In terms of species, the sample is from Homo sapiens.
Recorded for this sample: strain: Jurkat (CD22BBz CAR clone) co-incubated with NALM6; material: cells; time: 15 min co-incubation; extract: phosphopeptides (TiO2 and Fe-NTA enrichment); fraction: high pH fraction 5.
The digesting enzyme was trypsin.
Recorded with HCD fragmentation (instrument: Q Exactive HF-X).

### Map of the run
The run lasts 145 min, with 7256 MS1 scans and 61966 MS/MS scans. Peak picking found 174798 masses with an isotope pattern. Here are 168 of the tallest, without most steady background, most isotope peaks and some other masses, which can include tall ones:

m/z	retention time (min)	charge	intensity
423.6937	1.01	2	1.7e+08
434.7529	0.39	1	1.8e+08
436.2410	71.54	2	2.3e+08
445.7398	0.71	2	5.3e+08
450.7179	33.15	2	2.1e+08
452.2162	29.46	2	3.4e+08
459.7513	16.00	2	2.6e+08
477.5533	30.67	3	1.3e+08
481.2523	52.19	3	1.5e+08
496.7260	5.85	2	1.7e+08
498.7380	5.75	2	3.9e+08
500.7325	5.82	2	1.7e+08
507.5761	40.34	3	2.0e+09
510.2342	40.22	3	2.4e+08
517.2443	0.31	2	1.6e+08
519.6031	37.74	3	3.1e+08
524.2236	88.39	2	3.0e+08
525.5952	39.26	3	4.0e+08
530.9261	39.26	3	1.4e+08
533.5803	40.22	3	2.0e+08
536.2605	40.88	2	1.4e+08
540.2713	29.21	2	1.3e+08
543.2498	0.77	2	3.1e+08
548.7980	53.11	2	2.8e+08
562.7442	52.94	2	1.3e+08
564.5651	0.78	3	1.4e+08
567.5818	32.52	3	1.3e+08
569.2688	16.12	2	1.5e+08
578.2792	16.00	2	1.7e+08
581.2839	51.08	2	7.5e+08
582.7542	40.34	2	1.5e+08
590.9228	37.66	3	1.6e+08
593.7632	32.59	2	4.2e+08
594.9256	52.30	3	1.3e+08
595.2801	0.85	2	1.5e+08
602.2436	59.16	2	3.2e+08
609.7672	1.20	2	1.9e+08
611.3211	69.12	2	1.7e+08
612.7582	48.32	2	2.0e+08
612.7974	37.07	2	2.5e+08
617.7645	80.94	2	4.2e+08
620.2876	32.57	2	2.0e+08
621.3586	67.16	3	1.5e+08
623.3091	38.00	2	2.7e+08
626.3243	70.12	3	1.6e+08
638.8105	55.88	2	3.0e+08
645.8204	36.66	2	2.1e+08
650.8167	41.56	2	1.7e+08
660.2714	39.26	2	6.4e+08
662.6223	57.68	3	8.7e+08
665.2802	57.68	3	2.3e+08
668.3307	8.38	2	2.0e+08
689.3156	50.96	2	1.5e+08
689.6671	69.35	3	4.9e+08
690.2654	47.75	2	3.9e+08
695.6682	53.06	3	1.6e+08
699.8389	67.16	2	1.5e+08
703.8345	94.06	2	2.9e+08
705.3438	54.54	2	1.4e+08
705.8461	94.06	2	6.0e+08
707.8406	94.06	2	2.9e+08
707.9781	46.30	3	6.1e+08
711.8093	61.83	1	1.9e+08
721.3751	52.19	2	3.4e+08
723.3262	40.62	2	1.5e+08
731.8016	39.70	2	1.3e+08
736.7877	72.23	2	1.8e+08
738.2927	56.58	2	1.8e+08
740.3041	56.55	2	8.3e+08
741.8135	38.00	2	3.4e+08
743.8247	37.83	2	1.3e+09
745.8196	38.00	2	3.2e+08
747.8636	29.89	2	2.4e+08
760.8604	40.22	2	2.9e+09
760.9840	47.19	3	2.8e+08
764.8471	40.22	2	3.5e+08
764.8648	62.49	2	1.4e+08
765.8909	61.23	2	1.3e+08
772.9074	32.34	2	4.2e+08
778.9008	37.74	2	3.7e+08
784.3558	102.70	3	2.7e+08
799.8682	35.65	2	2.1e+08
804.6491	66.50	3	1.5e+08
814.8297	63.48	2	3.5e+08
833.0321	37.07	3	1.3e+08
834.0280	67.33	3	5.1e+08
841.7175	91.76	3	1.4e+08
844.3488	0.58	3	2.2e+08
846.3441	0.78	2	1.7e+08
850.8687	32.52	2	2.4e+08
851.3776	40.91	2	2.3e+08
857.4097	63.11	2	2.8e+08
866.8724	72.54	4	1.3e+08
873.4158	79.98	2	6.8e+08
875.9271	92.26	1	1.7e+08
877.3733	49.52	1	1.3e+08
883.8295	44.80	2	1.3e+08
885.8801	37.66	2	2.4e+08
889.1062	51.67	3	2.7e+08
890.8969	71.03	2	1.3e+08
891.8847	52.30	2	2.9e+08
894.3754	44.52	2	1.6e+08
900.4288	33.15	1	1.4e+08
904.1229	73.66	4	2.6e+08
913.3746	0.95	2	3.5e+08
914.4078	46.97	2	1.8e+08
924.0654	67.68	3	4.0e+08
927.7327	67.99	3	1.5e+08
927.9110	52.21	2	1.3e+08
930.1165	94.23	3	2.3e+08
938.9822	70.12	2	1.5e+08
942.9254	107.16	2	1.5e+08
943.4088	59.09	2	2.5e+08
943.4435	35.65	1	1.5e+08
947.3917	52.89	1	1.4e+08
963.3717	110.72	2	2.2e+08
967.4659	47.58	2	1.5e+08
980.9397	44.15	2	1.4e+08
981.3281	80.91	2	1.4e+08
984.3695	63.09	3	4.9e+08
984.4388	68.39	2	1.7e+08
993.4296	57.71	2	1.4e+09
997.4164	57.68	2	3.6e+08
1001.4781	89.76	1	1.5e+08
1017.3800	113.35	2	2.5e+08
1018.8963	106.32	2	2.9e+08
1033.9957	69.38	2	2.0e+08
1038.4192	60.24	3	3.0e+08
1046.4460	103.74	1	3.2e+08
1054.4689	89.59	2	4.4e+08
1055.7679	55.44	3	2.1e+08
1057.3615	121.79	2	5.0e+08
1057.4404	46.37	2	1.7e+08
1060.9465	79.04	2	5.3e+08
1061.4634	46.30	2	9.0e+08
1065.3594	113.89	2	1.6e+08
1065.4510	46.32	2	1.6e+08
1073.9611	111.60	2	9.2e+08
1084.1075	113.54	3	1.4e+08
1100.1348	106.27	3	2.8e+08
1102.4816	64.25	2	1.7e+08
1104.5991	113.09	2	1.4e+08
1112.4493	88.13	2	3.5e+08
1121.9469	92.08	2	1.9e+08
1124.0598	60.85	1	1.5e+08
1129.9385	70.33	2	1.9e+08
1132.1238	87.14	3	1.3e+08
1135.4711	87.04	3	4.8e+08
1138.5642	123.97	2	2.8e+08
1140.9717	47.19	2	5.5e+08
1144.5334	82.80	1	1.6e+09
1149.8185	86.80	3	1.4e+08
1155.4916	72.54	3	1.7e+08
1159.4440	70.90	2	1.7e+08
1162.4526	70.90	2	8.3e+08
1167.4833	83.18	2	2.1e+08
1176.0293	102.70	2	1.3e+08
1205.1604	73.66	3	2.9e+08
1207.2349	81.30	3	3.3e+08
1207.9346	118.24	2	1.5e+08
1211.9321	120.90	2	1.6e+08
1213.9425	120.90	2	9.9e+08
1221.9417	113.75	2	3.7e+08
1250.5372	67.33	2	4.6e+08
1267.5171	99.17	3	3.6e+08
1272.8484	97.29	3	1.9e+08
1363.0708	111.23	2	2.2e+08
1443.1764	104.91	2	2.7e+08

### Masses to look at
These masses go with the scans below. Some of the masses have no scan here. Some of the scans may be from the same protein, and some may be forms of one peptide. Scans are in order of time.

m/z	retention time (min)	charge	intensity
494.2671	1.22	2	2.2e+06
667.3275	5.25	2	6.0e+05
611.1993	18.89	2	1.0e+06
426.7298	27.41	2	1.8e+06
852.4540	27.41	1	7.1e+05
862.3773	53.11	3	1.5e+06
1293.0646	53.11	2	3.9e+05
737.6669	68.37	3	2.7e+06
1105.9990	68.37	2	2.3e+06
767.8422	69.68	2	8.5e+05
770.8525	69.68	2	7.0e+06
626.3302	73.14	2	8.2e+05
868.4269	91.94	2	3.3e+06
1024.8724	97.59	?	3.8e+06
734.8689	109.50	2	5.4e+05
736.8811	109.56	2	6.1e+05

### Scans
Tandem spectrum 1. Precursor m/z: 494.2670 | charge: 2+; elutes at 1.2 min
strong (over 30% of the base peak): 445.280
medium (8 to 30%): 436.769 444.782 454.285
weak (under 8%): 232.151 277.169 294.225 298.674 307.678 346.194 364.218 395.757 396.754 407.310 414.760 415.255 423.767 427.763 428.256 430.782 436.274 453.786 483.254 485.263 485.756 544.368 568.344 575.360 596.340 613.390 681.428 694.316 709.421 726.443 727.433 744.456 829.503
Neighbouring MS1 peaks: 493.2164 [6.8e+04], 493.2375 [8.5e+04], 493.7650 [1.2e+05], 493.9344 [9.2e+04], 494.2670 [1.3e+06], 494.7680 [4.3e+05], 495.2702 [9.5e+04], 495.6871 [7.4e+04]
Top hit: R[Label:13C(6)]NS[Phospho]HLLR[Label:13C(6)], almost certain
Annotated peaks: 277.17 = b2 | 294.23 = y2 | 298.67 = b5-98(2+) | 346.19 = b3-98 | 364.22 = y6-98(2+) | 407.31 = y3 | 445.28 = precursor-98(2+) | 483.25 = b4-98 | 485.26 = precursor-18(2+) | 485.76 = precursor-17(2+) | 544.37 = y4 | 596.34 = b5-98 | 613.39 = y5-98 | 694.32 = b5 | 709.42 = b6-98 | 727.43 = y6-98

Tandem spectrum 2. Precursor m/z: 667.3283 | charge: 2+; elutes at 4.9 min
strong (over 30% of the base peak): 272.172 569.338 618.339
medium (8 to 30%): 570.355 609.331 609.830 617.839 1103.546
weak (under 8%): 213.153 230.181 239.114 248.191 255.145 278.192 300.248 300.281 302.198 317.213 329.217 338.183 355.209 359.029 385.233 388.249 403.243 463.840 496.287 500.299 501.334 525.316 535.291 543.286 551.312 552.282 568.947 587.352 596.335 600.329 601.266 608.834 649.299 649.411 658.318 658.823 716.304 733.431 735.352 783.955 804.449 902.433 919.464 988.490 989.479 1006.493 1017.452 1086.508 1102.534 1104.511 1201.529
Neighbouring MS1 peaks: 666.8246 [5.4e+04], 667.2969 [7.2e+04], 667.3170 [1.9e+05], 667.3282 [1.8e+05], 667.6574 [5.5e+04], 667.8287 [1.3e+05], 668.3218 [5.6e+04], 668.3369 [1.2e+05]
Top hit: K[Label:2H(4)]PSDSTDLAS[Phospho]PK[Label:2H(4)], almost certain
Annotated peaks: 213.15 = b2-17 | 230.18 = b2 | 248.19 = y2 | 317.21 = b3 | 388.25 = y4-98 | 501.33 = y5-98 | 552.28 = y11-98(2+) | 601.27 = y11(2+) | 618.34 = precursor-98(2+) | 658.32 = precursor-18(2+) | 658.82 = precursor-17(2+) | 735.35 = b7 | 804.45 = y8-98 | 902.43 = y8 | 919.46 = b9 | 988.49 = b10-98 | 1006.49 = y10-98 | 1017.45 = y9 | 1103.55 = y11-98 | 1201.53 = y11

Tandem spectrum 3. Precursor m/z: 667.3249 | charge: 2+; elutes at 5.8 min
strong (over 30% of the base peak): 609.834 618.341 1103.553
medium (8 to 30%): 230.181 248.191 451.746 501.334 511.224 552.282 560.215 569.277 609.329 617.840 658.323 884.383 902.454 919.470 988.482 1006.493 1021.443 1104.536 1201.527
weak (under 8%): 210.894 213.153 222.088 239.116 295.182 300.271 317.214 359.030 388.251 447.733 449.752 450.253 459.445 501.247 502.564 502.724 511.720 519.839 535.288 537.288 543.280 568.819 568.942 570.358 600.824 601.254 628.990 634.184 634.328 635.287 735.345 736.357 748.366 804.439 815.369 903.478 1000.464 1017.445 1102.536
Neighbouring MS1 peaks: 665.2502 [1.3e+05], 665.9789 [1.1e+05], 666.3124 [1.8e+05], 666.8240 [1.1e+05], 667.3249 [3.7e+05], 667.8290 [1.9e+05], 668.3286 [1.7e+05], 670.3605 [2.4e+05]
Same precursor as scan 2. The peaks in common include that scan's b2, b3, b7, b9, y2, y9 and y11.
Top hit: K[Label:2H(4)]PSDSTDLAS[Phospho]PK[Label:2H(4)], highly likely
Annotated peaks: 213.15 = b2-17 | 230.18 = b2 | 248.19 = y2 | 317.21 = b3 | 388.25 = y4-98 | 501.33 = y5-98 | 543.28 = b11-98(2+) | 552.28 = y11-98(2+) | 618.34 = precursor-98(2+) | 658.32 = precursor-18(2+) | 735.35 = b7 | 804.44 = y8-98 | 902.45 = b9-17 | 919.47 = b9 | 988.48 = b10-98 | 1006.49 = y10-98 | 1017.45 = y9 | 1103.55 = y11-98 | 1201.53 = y11

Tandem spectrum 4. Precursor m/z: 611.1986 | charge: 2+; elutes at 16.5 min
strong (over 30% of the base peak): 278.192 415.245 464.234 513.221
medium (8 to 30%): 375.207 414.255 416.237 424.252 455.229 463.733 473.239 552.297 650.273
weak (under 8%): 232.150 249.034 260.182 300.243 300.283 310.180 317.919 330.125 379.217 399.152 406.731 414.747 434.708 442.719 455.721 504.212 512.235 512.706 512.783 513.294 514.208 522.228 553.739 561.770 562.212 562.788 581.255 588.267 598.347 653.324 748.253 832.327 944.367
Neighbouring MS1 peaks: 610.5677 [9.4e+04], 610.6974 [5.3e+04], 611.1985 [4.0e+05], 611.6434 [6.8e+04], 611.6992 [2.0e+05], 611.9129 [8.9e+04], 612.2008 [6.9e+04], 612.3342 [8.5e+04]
Top hit: unknown

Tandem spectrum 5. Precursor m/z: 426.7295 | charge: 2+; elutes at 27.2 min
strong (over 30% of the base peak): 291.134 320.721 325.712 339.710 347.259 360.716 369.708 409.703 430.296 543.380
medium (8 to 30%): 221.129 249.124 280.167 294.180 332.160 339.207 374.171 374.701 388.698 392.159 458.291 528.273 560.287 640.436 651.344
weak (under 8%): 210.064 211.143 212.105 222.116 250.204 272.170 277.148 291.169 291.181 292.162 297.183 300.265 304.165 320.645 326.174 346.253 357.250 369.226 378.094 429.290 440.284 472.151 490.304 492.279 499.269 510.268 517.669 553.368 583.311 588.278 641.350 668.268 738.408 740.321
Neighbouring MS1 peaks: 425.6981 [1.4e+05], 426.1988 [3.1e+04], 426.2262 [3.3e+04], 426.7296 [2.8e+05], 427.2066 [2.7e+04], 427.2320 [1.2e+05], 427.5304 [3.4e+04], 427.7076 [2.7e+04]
Top hit: NPIT[Phospho]PVK[Label:2H(4)], almost certain
Annotated peaks: 212.11 = b2 | 250.20 = y2 | 320.72 = y6-98(2+) | 347.26 = y3 | 369.71 = y6(2+) | 392.16 = int(PIT[Phospho]) | 430.30 = y4-98 | 510.27 = y4-18 | 528.27 = y4 | 543.38 = y5-98 | 588.28 = int(PIT[Phospho]PV) | 640.44 = y6-98 | 641.35 = y5 | 738.41 = y6

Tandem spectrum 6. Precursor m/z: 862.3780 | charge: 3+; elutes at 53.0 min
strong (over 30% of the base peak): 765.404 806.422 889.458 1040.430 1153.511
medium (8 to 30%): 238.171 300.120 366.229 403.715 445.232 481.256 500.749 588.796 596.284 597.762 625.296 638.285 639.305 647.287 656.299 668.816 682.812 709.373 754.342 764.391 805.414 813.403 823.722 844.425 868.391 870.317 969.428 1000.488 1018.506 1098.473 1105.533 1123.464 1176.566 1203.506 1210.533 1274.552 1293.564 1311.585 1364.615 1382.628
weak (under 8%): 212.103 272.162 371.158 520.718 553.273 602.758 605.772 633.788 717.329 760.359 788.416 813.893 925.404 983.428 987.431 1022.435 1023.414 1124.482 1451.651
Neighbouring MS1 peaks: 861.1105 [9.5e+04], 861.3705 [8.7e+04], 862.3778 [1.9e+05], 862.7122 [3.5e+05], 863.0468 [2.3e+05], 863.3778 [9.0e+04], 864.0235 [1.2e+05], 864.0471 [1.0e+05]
Top hit: AVTDTHENGDLGTASET[Phospho]PLDDGASK[Label:2H(4)], almost certain
Annotated peaks: 238.17 = y2 | 272.16 = b3 | 366.23 = y4 | 403.72 = y8(2+) | 445.23 = y9-98(2+) | 481.26 = y5 | 520.72 = b10(2+) | 553.27 = y11-98(2+) | 588.80 = y12-98(2+) | 596.28 = y6 | 605.77 = b12(2+) | 625.30 = b6 | 639.31 = y13-98(2+) | 647.29 = b13-18(2+) | 656.30 = b13(2+) | 682.81 = b14-18(2+) | 709.37 = y7 | 754.34 = b7 | 788.42 = y8-18 | 806.42 = y8 | 868.39 = b8 | 889.46 = y9-98 | 925.40 = b9 | 969.43 = y9-18 | 987.43 = y9 | 1018.51 = y10-98 | 1023.41 = b10-17 | 1040.43 = b10 | 1098.47 = y10-18 | 1105.53 = y11-98 | 1153.51 = b11 | 1176.57 = y12-98 | 1203.51 = y11 | 1210.53 = b12 | 1274.55 = y12 | 1293.56 = b13-18 | 1311.59 = b13 | 1364.62 = b14-18 | 1382.63 = b14 | 1451.65 = b15-18

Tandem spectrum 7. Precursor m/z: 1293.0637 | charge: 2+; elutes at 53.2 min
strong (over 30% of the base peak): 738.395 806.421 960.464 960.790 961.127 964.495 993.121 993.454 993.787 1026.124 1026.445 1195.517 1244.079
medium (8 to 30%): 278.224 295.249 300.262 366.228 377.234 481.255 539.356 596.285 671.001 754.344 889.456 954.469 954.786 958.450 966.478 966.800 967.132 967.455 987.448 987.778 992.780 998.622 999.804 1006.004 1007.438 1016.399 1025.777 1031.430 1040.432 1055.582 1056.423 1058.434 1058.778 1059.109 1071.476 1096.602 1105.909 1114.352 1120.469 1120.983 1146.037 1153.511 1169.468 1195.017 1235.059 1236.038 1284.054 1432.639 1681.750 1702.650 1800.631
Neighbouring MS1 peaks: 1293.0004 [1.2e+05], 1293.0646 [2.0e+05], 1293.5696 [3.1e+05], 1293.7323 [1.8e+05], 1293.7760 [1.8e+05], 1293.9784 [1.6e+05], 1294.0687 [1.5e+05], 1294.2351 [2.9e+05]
Same neutral mass as scan 6, in a different charge state and at about the same time. Shared peaks include that scan's b7, b10, b11, y4, y5, y6, y8 and y9.
Top hit: AVTDTHENGDLGTASET[Phospho]PLDDGASK[Label:2H(4)], more likely than not; else AVTDTHENGDLGTAS[Phospho]ETPLDDGASK[Label:2H(4)], less likely; else AVTDTHENGDLGT[Phospho]ASETPLDDGASK[Label:2H(4)], less likely
Same sequence; the site is what is uncertain.
Annotated peaks, taking the likeliest candidate: 366.23 = y4 | 481.26 = y5 | 596.29 = y6 | 754.34 = b7 | 806.42 = y8 | 889.46 = y9-98 | 987.45 = y9 | 1040.43 = b10 | 1153.51 = b11 | 1244.08 = precursor-98(2+) | 1284.05 = precursor-18(2+) | 1432.64 = y14 | 1681.75 = b17-98

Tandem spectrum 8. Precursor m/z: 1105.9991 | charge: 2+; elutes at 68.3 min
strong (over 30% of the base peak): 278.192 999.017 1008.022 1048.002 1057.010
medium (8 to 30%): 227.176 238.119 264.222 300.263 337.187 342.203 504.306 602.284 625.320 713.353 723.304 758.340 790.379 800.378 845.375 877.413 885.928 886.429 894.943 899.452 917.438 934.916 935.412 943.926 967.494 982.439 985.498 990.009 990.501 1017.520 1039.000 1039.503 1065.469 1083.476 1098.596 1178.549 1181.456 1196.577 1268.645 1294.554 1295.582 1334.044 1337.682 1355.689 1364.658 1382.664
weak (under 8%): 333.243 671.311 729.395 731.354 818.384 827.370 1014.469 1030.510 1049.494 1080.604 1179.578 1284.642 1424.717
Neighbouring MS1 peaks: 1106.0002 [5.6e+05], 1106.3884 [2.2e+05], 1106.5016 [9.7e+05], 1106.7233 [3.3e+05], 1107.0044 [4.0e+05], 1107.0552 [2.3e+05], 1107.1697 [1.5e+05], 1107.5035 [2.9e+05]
Top hit: LIDSSGSASVLTHSSS[Phospho]GNS[Phospho]LK[Label:2H(4)], highly likely; else LIDSSGSASVLTHSS[Phospho]SGNS[Phospho]LK[Label:2H(4)], less likely
Same sequence; the site is what is uncertain.
Annotated peaks, taking the likeliest candidate: 227.18 = b2 | 264.22 = y2 | 333.24 = y3-98 | 342.20 = b3 | 504.31 = y5-98 | 602.28 = y5 | 671.31 = y6-98 | 713.35 = b8-18 | 731.35 = b8 | 758.34 = y7-98 | 800.38 = b9-18 | 818.38 = b9 | 845.38 = y8-98 | 899.45 = b10-18 | 935.41 = y18(2+) | 943.93 = y19-98(2+) | 982.44 = y9-98 | 1057.01 = precursor-98(2+) | 1083.48 = y10-98 | 1181.46 = y10 | 1196.58 = y11-98 | 1268.65 = b13 | 1294.55 = y11 | 1337.68 = b14-18 | 1355.69 = b14 | 1382.66 = y13-98 | 1424.72 = b15-18

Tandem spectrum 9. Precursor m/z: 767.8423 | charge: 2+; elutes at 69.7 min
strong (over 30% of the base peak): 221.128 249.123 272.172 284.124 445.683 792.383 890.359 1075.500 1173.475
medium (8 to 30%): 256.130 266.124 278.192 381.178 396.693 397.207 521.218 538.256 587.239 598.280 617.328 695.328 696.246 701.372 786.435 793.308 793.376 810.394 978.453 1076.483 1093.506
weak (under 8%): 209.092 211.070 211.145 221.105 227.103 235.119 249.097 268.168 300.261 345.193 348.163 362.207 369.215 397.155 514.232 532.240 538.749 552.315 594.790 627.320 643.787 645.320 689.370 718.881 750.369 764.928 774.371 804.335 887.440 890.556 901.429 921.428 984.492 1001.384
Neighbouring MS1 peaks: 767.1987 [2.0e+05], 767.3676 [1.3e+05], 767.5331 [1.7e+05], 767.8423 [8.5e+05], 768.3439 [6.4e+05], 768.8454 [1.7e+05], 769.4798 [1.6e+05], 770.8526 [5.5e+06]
Top hit: TFLPGEPPPC[Carbamidomethyl]S[Phospho]PR, almost certain
Annotated peaks: 209.09 = int(EP-18) | 211.15 = int(LP) | 221.13 = a2 | 227.10 = int(EP) | 249.12 = b2 | 268.17 = int(LPG) | 272.17 = y2 | 284.12 = int(PGE) | 362.21 = b3 | 381.18 = int(PGEP) | 396.69 = y7-98(2+) | 397.16 = y6(2+) | 397.21 = int(LPGE) | 445.68 = y7(2+) | 538.26 = y10-98(2+) | 587.24 = y10(2+) | 594.79 = y11-98(2+) | 598.28 = y5-98 | 617.33 = a6 | 627.32 = b6-18 | 643.79 = y11(2+) | 645.32 = b6 | 695.33 = y6-98 | 696.25 = y5 | 792.38 = y7-98 | 793.31 = y6 | 890.36 = y7 | 921.43 = y8-98 | 978.45 = y9-98 | 1001.38 = y8-18 | 1075.50 = y10-98 | 1173.48 = y10

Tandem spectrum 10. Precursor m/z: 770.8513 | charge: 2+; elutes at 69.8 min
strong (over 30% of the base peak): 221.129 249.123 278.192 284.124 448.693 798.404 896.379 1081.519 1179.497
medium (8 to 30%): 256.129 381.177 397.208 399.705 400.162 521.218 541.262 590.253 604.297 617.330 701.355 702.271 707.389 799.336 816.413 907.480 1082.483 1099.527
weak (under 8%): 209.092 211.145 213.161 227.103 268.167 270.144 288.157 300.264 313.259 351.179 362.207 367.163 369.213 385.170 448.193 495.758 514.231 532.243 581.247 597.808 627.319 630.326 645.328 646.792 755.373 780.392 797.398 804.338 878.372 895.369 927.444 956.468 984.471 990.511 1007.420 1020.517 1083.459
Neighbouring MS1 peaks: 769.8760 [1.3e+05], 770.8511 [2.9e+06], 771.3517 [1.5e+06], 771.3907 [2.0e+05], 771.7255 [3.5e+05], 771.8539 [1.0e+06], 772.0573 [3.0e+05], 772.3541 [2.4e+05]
Compared with scan 9, this peptide measures about 6.02 Da heavier. Recurring here: that scan's b2, b3 and b6. Shifted by that mass, divided by the ion's charge: scan 9's y2 to 278.19, y5 to 702.27, y6(2+) to 400.16, y7 to 896.38, y7(2+) to 448.69.
Top hit: TFLPGEPPPC[Carbamidomethyl]S[Phospho]PR[Label:13C(6)], almost certain
Annotated peaks: 209.09 = int(EP-18) | 211.15 = int(LP) | 221.13 = a2 | 227.10 = int(EP) | 249.12 = b2 | 268.17 = int(LPG) | 278.19 = y2 | 284.12 = int(PGE) | 351.18 = y6-98(2+) | 362.21 = b3 | 381.18 = int(PGEP) | 397.21 = int(LPGE) | 399.71 = y7-98(2+) | 400.16 = y6(2+) | 448.69 = y7(2+) | 541.26 = y10-98(2+) | 581.25 = y10-18(2+) | 590.25 = y10(2+) | 597.81 = y11-98(2+) | 604.30 = y5-98 | 617.33 = a6 | 627.32 = b6-18 | 645.33 = b6 | 646.79 = y11(2+) | 701.36 = y6-98 | 702.27 = y5 | 798.40 = y7-98 | 878.37 = y7-18 | 896.38 = y7 | 927.44 = y8-98 | 984.47 = y9-98 | 1007.42 = y8-18 | 1081.52 = y10-98 | 1179.50 = y10

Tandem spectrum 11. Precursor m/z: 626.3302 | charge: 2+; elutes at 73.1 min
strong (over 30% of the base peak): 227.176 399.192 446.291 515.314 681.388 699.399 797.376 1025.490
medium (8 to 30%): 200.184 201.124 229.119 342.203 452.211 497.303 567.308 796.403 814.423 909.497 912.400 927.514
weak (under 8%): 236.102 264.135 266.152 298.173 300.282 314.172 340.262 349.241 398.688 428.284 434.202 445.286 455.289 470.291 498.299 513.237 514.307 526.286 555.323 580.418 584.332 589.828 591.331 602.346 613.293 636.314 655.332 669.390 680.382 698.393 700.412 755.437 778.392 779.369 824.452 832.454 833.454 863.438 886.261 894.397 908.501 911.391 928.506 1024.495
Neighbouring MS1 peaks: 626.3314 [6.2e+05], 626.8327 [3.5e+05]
Top hit: LLLDPSS[Phospho]PPTK[Label:2H(4)], almost certain
Annotated peaks: 201.12 = int(LD-28) | 227.18 = b2 | 229.12 = int(LD) | 340.26 = b3 | 342.20 = int(LLD) | 349.24 = y3 | 399.19 = y7(2+) | 428.28 = y4-18 | 446.29 = y4 | 455.29 = b4 | 513.24 = y9(2+) | 515.31 = y5-98 | 602.35 = y6-98 | 613.29 = y5 | 699.40 = y7-98 | 779.37 = y7-18 | 797.38 = y7 | 814.42 = y8-98 | 894.40 = y8-18 | 912.40 = y8 | 927.51 = y9-98 | 1025.49 = y9

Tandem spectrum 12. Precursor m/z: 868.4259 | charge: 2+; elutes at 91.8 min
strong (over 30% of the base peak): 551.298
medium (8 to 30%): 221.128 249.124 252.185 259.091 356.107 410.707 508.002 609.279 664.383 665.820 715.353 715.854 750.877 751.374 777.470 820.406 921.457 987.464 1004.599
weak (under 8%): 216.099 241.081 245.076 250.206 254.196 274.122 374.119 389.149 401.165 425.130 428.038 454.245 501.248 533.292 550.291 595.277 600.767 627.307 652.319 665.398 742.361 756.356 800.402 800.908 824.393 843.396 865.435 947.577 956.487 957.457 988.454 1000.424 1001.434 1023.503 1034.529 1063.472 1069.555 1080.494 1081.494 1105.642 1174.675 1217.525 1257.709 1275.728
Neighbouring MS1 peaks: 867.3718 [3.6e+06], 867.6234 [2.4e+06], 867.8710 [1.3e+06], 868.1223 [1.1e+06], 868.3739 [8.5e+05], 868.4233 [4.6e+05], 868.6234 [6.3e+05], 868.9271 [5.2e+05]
Top hit: TFNTS[Phospho]TGGLLLPSDTK[Label:2H(4)], more likely than not; else TFNT[Phospho]STGGLLLPSDTK[Label:2H(4)], less likely
Same sequence; the site is what is uncertain.
Annotated peaks, taking the likeliest candidate: 216.10 = int(TGG) | 221.13 = a2 | 249.12 = b2 | 252.19 = y2 | 401.17 = int(PSDT) | 454.25 = y4 | 533.29 = y5-18 | 551.30 = y5 | 664.38 = y6 | 777.47 = y7 | 947.58 = y9 | 1004.60 = y10 | 1105.64 = y11 | 1174.68 = y12-98 | 1275.73 = y13-98

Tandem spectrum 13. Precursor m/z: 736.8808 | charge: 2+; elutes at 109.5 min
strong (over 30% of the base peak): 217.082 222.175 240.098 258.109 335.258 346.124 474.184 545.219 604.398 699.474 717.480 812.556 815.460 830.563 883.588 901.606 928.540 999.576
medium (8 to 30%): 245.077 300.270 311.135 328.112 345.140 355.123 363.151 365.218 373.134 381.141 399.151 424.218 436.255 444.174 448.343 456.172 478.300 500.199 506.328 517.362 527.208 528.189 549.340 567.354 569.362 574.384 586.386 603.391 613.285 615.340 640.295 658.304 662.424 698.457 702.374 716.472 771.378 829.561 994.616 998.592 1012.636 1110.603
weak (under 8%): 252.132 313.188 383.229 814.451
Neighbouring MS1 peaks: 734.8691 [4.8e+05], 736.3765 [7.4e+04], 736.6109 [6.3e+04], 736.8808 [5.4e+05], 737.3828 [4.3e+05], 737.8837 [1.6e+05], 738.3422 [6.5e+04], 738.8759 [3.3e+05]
Top hit: TDEQALLSS[Phospho]ILAK[Label:2H(4)], almost certain
Annotated peaks: 217.08 = b2 | 222.18 = y2 | 240.10 = int(EQ-18) | 245.08 = int(DE) | 258.11 = int(EQ) | 313.19 = int(QAL) | 328.11 = b3-18 | 335.26 = y3 | 346.12 = b3 | 355.12 = int(DEQ-18) | 373.13 = int(DEQ) | 444.17 = int(DEQA) | 448.34 = y4 | 456.17 = b4-18 | 474.18 = b4 | 517.36 = y5-98 | 527.21 = b5-18 | 528.19 = b5-17 | 545.22 = b5 | 604.40 = y6-98 | 615.34 = y5 | 640.30 = b6-18 | 658.30 = b6 | 702.37 = y6 | 717.48 = y7-98 | 815.46 = y7 | 830.56 = y8-98 | 901.61 = y9-98 | 928.54 = y8 | 999.58 = y9 | 1110.60 = y10-17

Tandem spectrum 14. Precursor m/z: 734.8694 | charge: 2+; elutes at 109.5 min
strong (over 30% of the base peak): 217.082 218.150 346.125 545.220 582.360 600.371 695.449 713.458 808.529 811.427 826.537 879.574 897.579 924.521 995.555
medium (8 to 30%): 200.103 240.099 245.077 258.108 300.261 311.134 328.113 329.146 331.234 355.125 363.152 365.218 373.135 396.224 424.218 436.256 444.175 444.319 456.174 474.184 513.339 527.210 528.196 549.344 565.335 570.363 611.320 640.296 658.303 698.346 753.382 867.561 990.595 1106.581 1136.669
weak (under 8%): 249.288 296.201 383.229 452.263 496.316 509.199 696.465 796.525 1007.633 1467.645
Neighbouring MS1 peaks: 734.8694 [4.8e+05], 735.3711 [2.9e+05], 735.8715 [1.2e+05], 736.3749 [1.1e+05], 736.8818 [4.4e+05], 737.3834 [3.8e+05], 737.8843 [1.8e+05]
Compared with scan 13, the neutral mass is about 4.02 Da lighter. The peaks in common include that scan's b2, b3, b4, b5 and b6. Moved by the same mass: scan 13's y2 to 218.15, y3 to 331.23, y4 to 444.32, y5 to 611.32, y6 to 698.35.
Top hit: TDEQALLSS[Phospho]ILAK, highly likely
Annotated peaks: 200.10 = int(QA) | 217.08 = b2 | 218.15 = y2 | 240.10 = int(EQ-18) | 245.08 = int(DE) | 258.11 = int(EQ) | 311.13 = int(EQA-18) | 328.11 = b3-18 | 329.15 = int(EQA) | 331.23 = y3 | 346.13 = b3 | 355.13 = int(DEQ-18) | 373.14 = int(DEQ) | 444.18 = int(DEQA) | 444.32 = y4 | 456.17 = b4-18 | 474.18 = b4 | 513.34 = y5-98 | 527.21 = b5-18 | 528.20 = b5-17 | 545.22 = b5 | 600.37 = y6-98 | 611.32 = y5 | 640.30 = b6-18 | 658.30 = b6 | 698.35 = y6 | 713.46 = y7-98 | 753.38 = b7-18 | 811.43 = y7 | 826.54 = y8-98 | 897.58 = y9-98 | 924.52 = y8 | 995.56 = y9 | 1106.58 = y10-17

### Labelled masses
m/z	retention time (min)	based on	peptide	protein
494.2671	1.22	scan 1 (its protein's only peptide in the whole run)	R[Label:13C(6)]NS[Phospho]HLLR[Label:13C(6)]	ZSCAN10 (or a close relative) (rests on one peptide)
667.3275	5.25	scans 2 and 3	K[Label:2H(4)]PSDSTDLAS[Phospho]PK[Label:2H(4)]	E2F7
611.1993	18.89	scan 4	unknown	-
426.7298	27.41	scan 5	NPIT[Phospho]PVK[Label:2H(4)]	E2F7
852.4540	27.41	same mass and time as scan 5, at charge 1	NPIT[Phospho]PVK[Label:2H(4)]	E2F7
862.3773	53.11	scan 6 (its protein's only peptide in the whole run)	AVTDTHENGDLGTASET[Phospho]PLDDGASK[Label:2H(4)]	GOPC (rests on one peptide)
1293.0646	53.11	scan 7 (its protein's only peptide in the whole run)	AVTDTHENGDLGTASET[Phospho]PLDDGASK[Label:2H(4)] (site uncertain)	GOPC (rests on one peptide)
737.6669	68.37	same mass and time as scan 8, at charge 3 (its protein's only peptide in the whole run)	LIDSSGSASVLTHSSS[Phospho]GNS[Phospho]LK[Label:2H(4)] (site uncertain)	OSBPL9 (rests on one peptide)
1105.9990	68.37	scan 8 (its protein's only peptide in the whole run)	LIDSSGSASVLTHSSS[Phospho]GNS[Phospho]LK[Label:2H(4)] (site uncertain)	OSBPL9 (rests on one peptide)
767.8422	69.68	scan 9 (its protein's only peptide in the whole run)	TFLPGEPPPC[Carbamidomethyl]S[Phospho]PR	BAHCC1 (rests on one peptide)
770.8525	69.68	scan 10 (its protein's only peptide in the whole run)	TFLPGEPPPC[Carbamidomethyl]S[Phospho]PR[Label:13C(6)]	BAHCC1 (rests on one peptide)
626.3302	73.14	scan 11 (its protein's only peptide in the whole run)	LLLDPSS[Phospho]PPTK[Label:2H(4)]	LAMTOR1 (rests on one peptide)
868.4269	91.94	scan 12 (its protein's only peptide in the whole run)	TFNTS[Phospho]TGGLLLPSDTK[Label:2H(4)] (site uncertain)	XRCC6 (rests on one peptide)
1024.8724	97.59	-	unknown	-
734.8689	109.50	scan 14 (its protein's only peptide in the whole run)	TDEQALLSS[Phospho]ILAK	LAMTOR1 (rests on one peptide)
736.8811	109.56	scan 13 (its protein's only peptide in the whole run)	TDEQALLSS[Phospho]ILAK[Label:2H(4)]	LAMTOR1 (rests on one peptide)

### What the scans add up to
- Scans 2, 3 and 5: 2 peptides of Transcription factor E2F7 (E2F7, Q96AV8). These scans cover residues 65-71 and 629-640 of its 911 residues.
- Scans 11, 13 and 14: 2 peptides of Ragulator complex protein LAMTOR1 (LAMTOR1, Q6IAA8). These scans cover residues 21-31 and 48-60 of its 161 residues.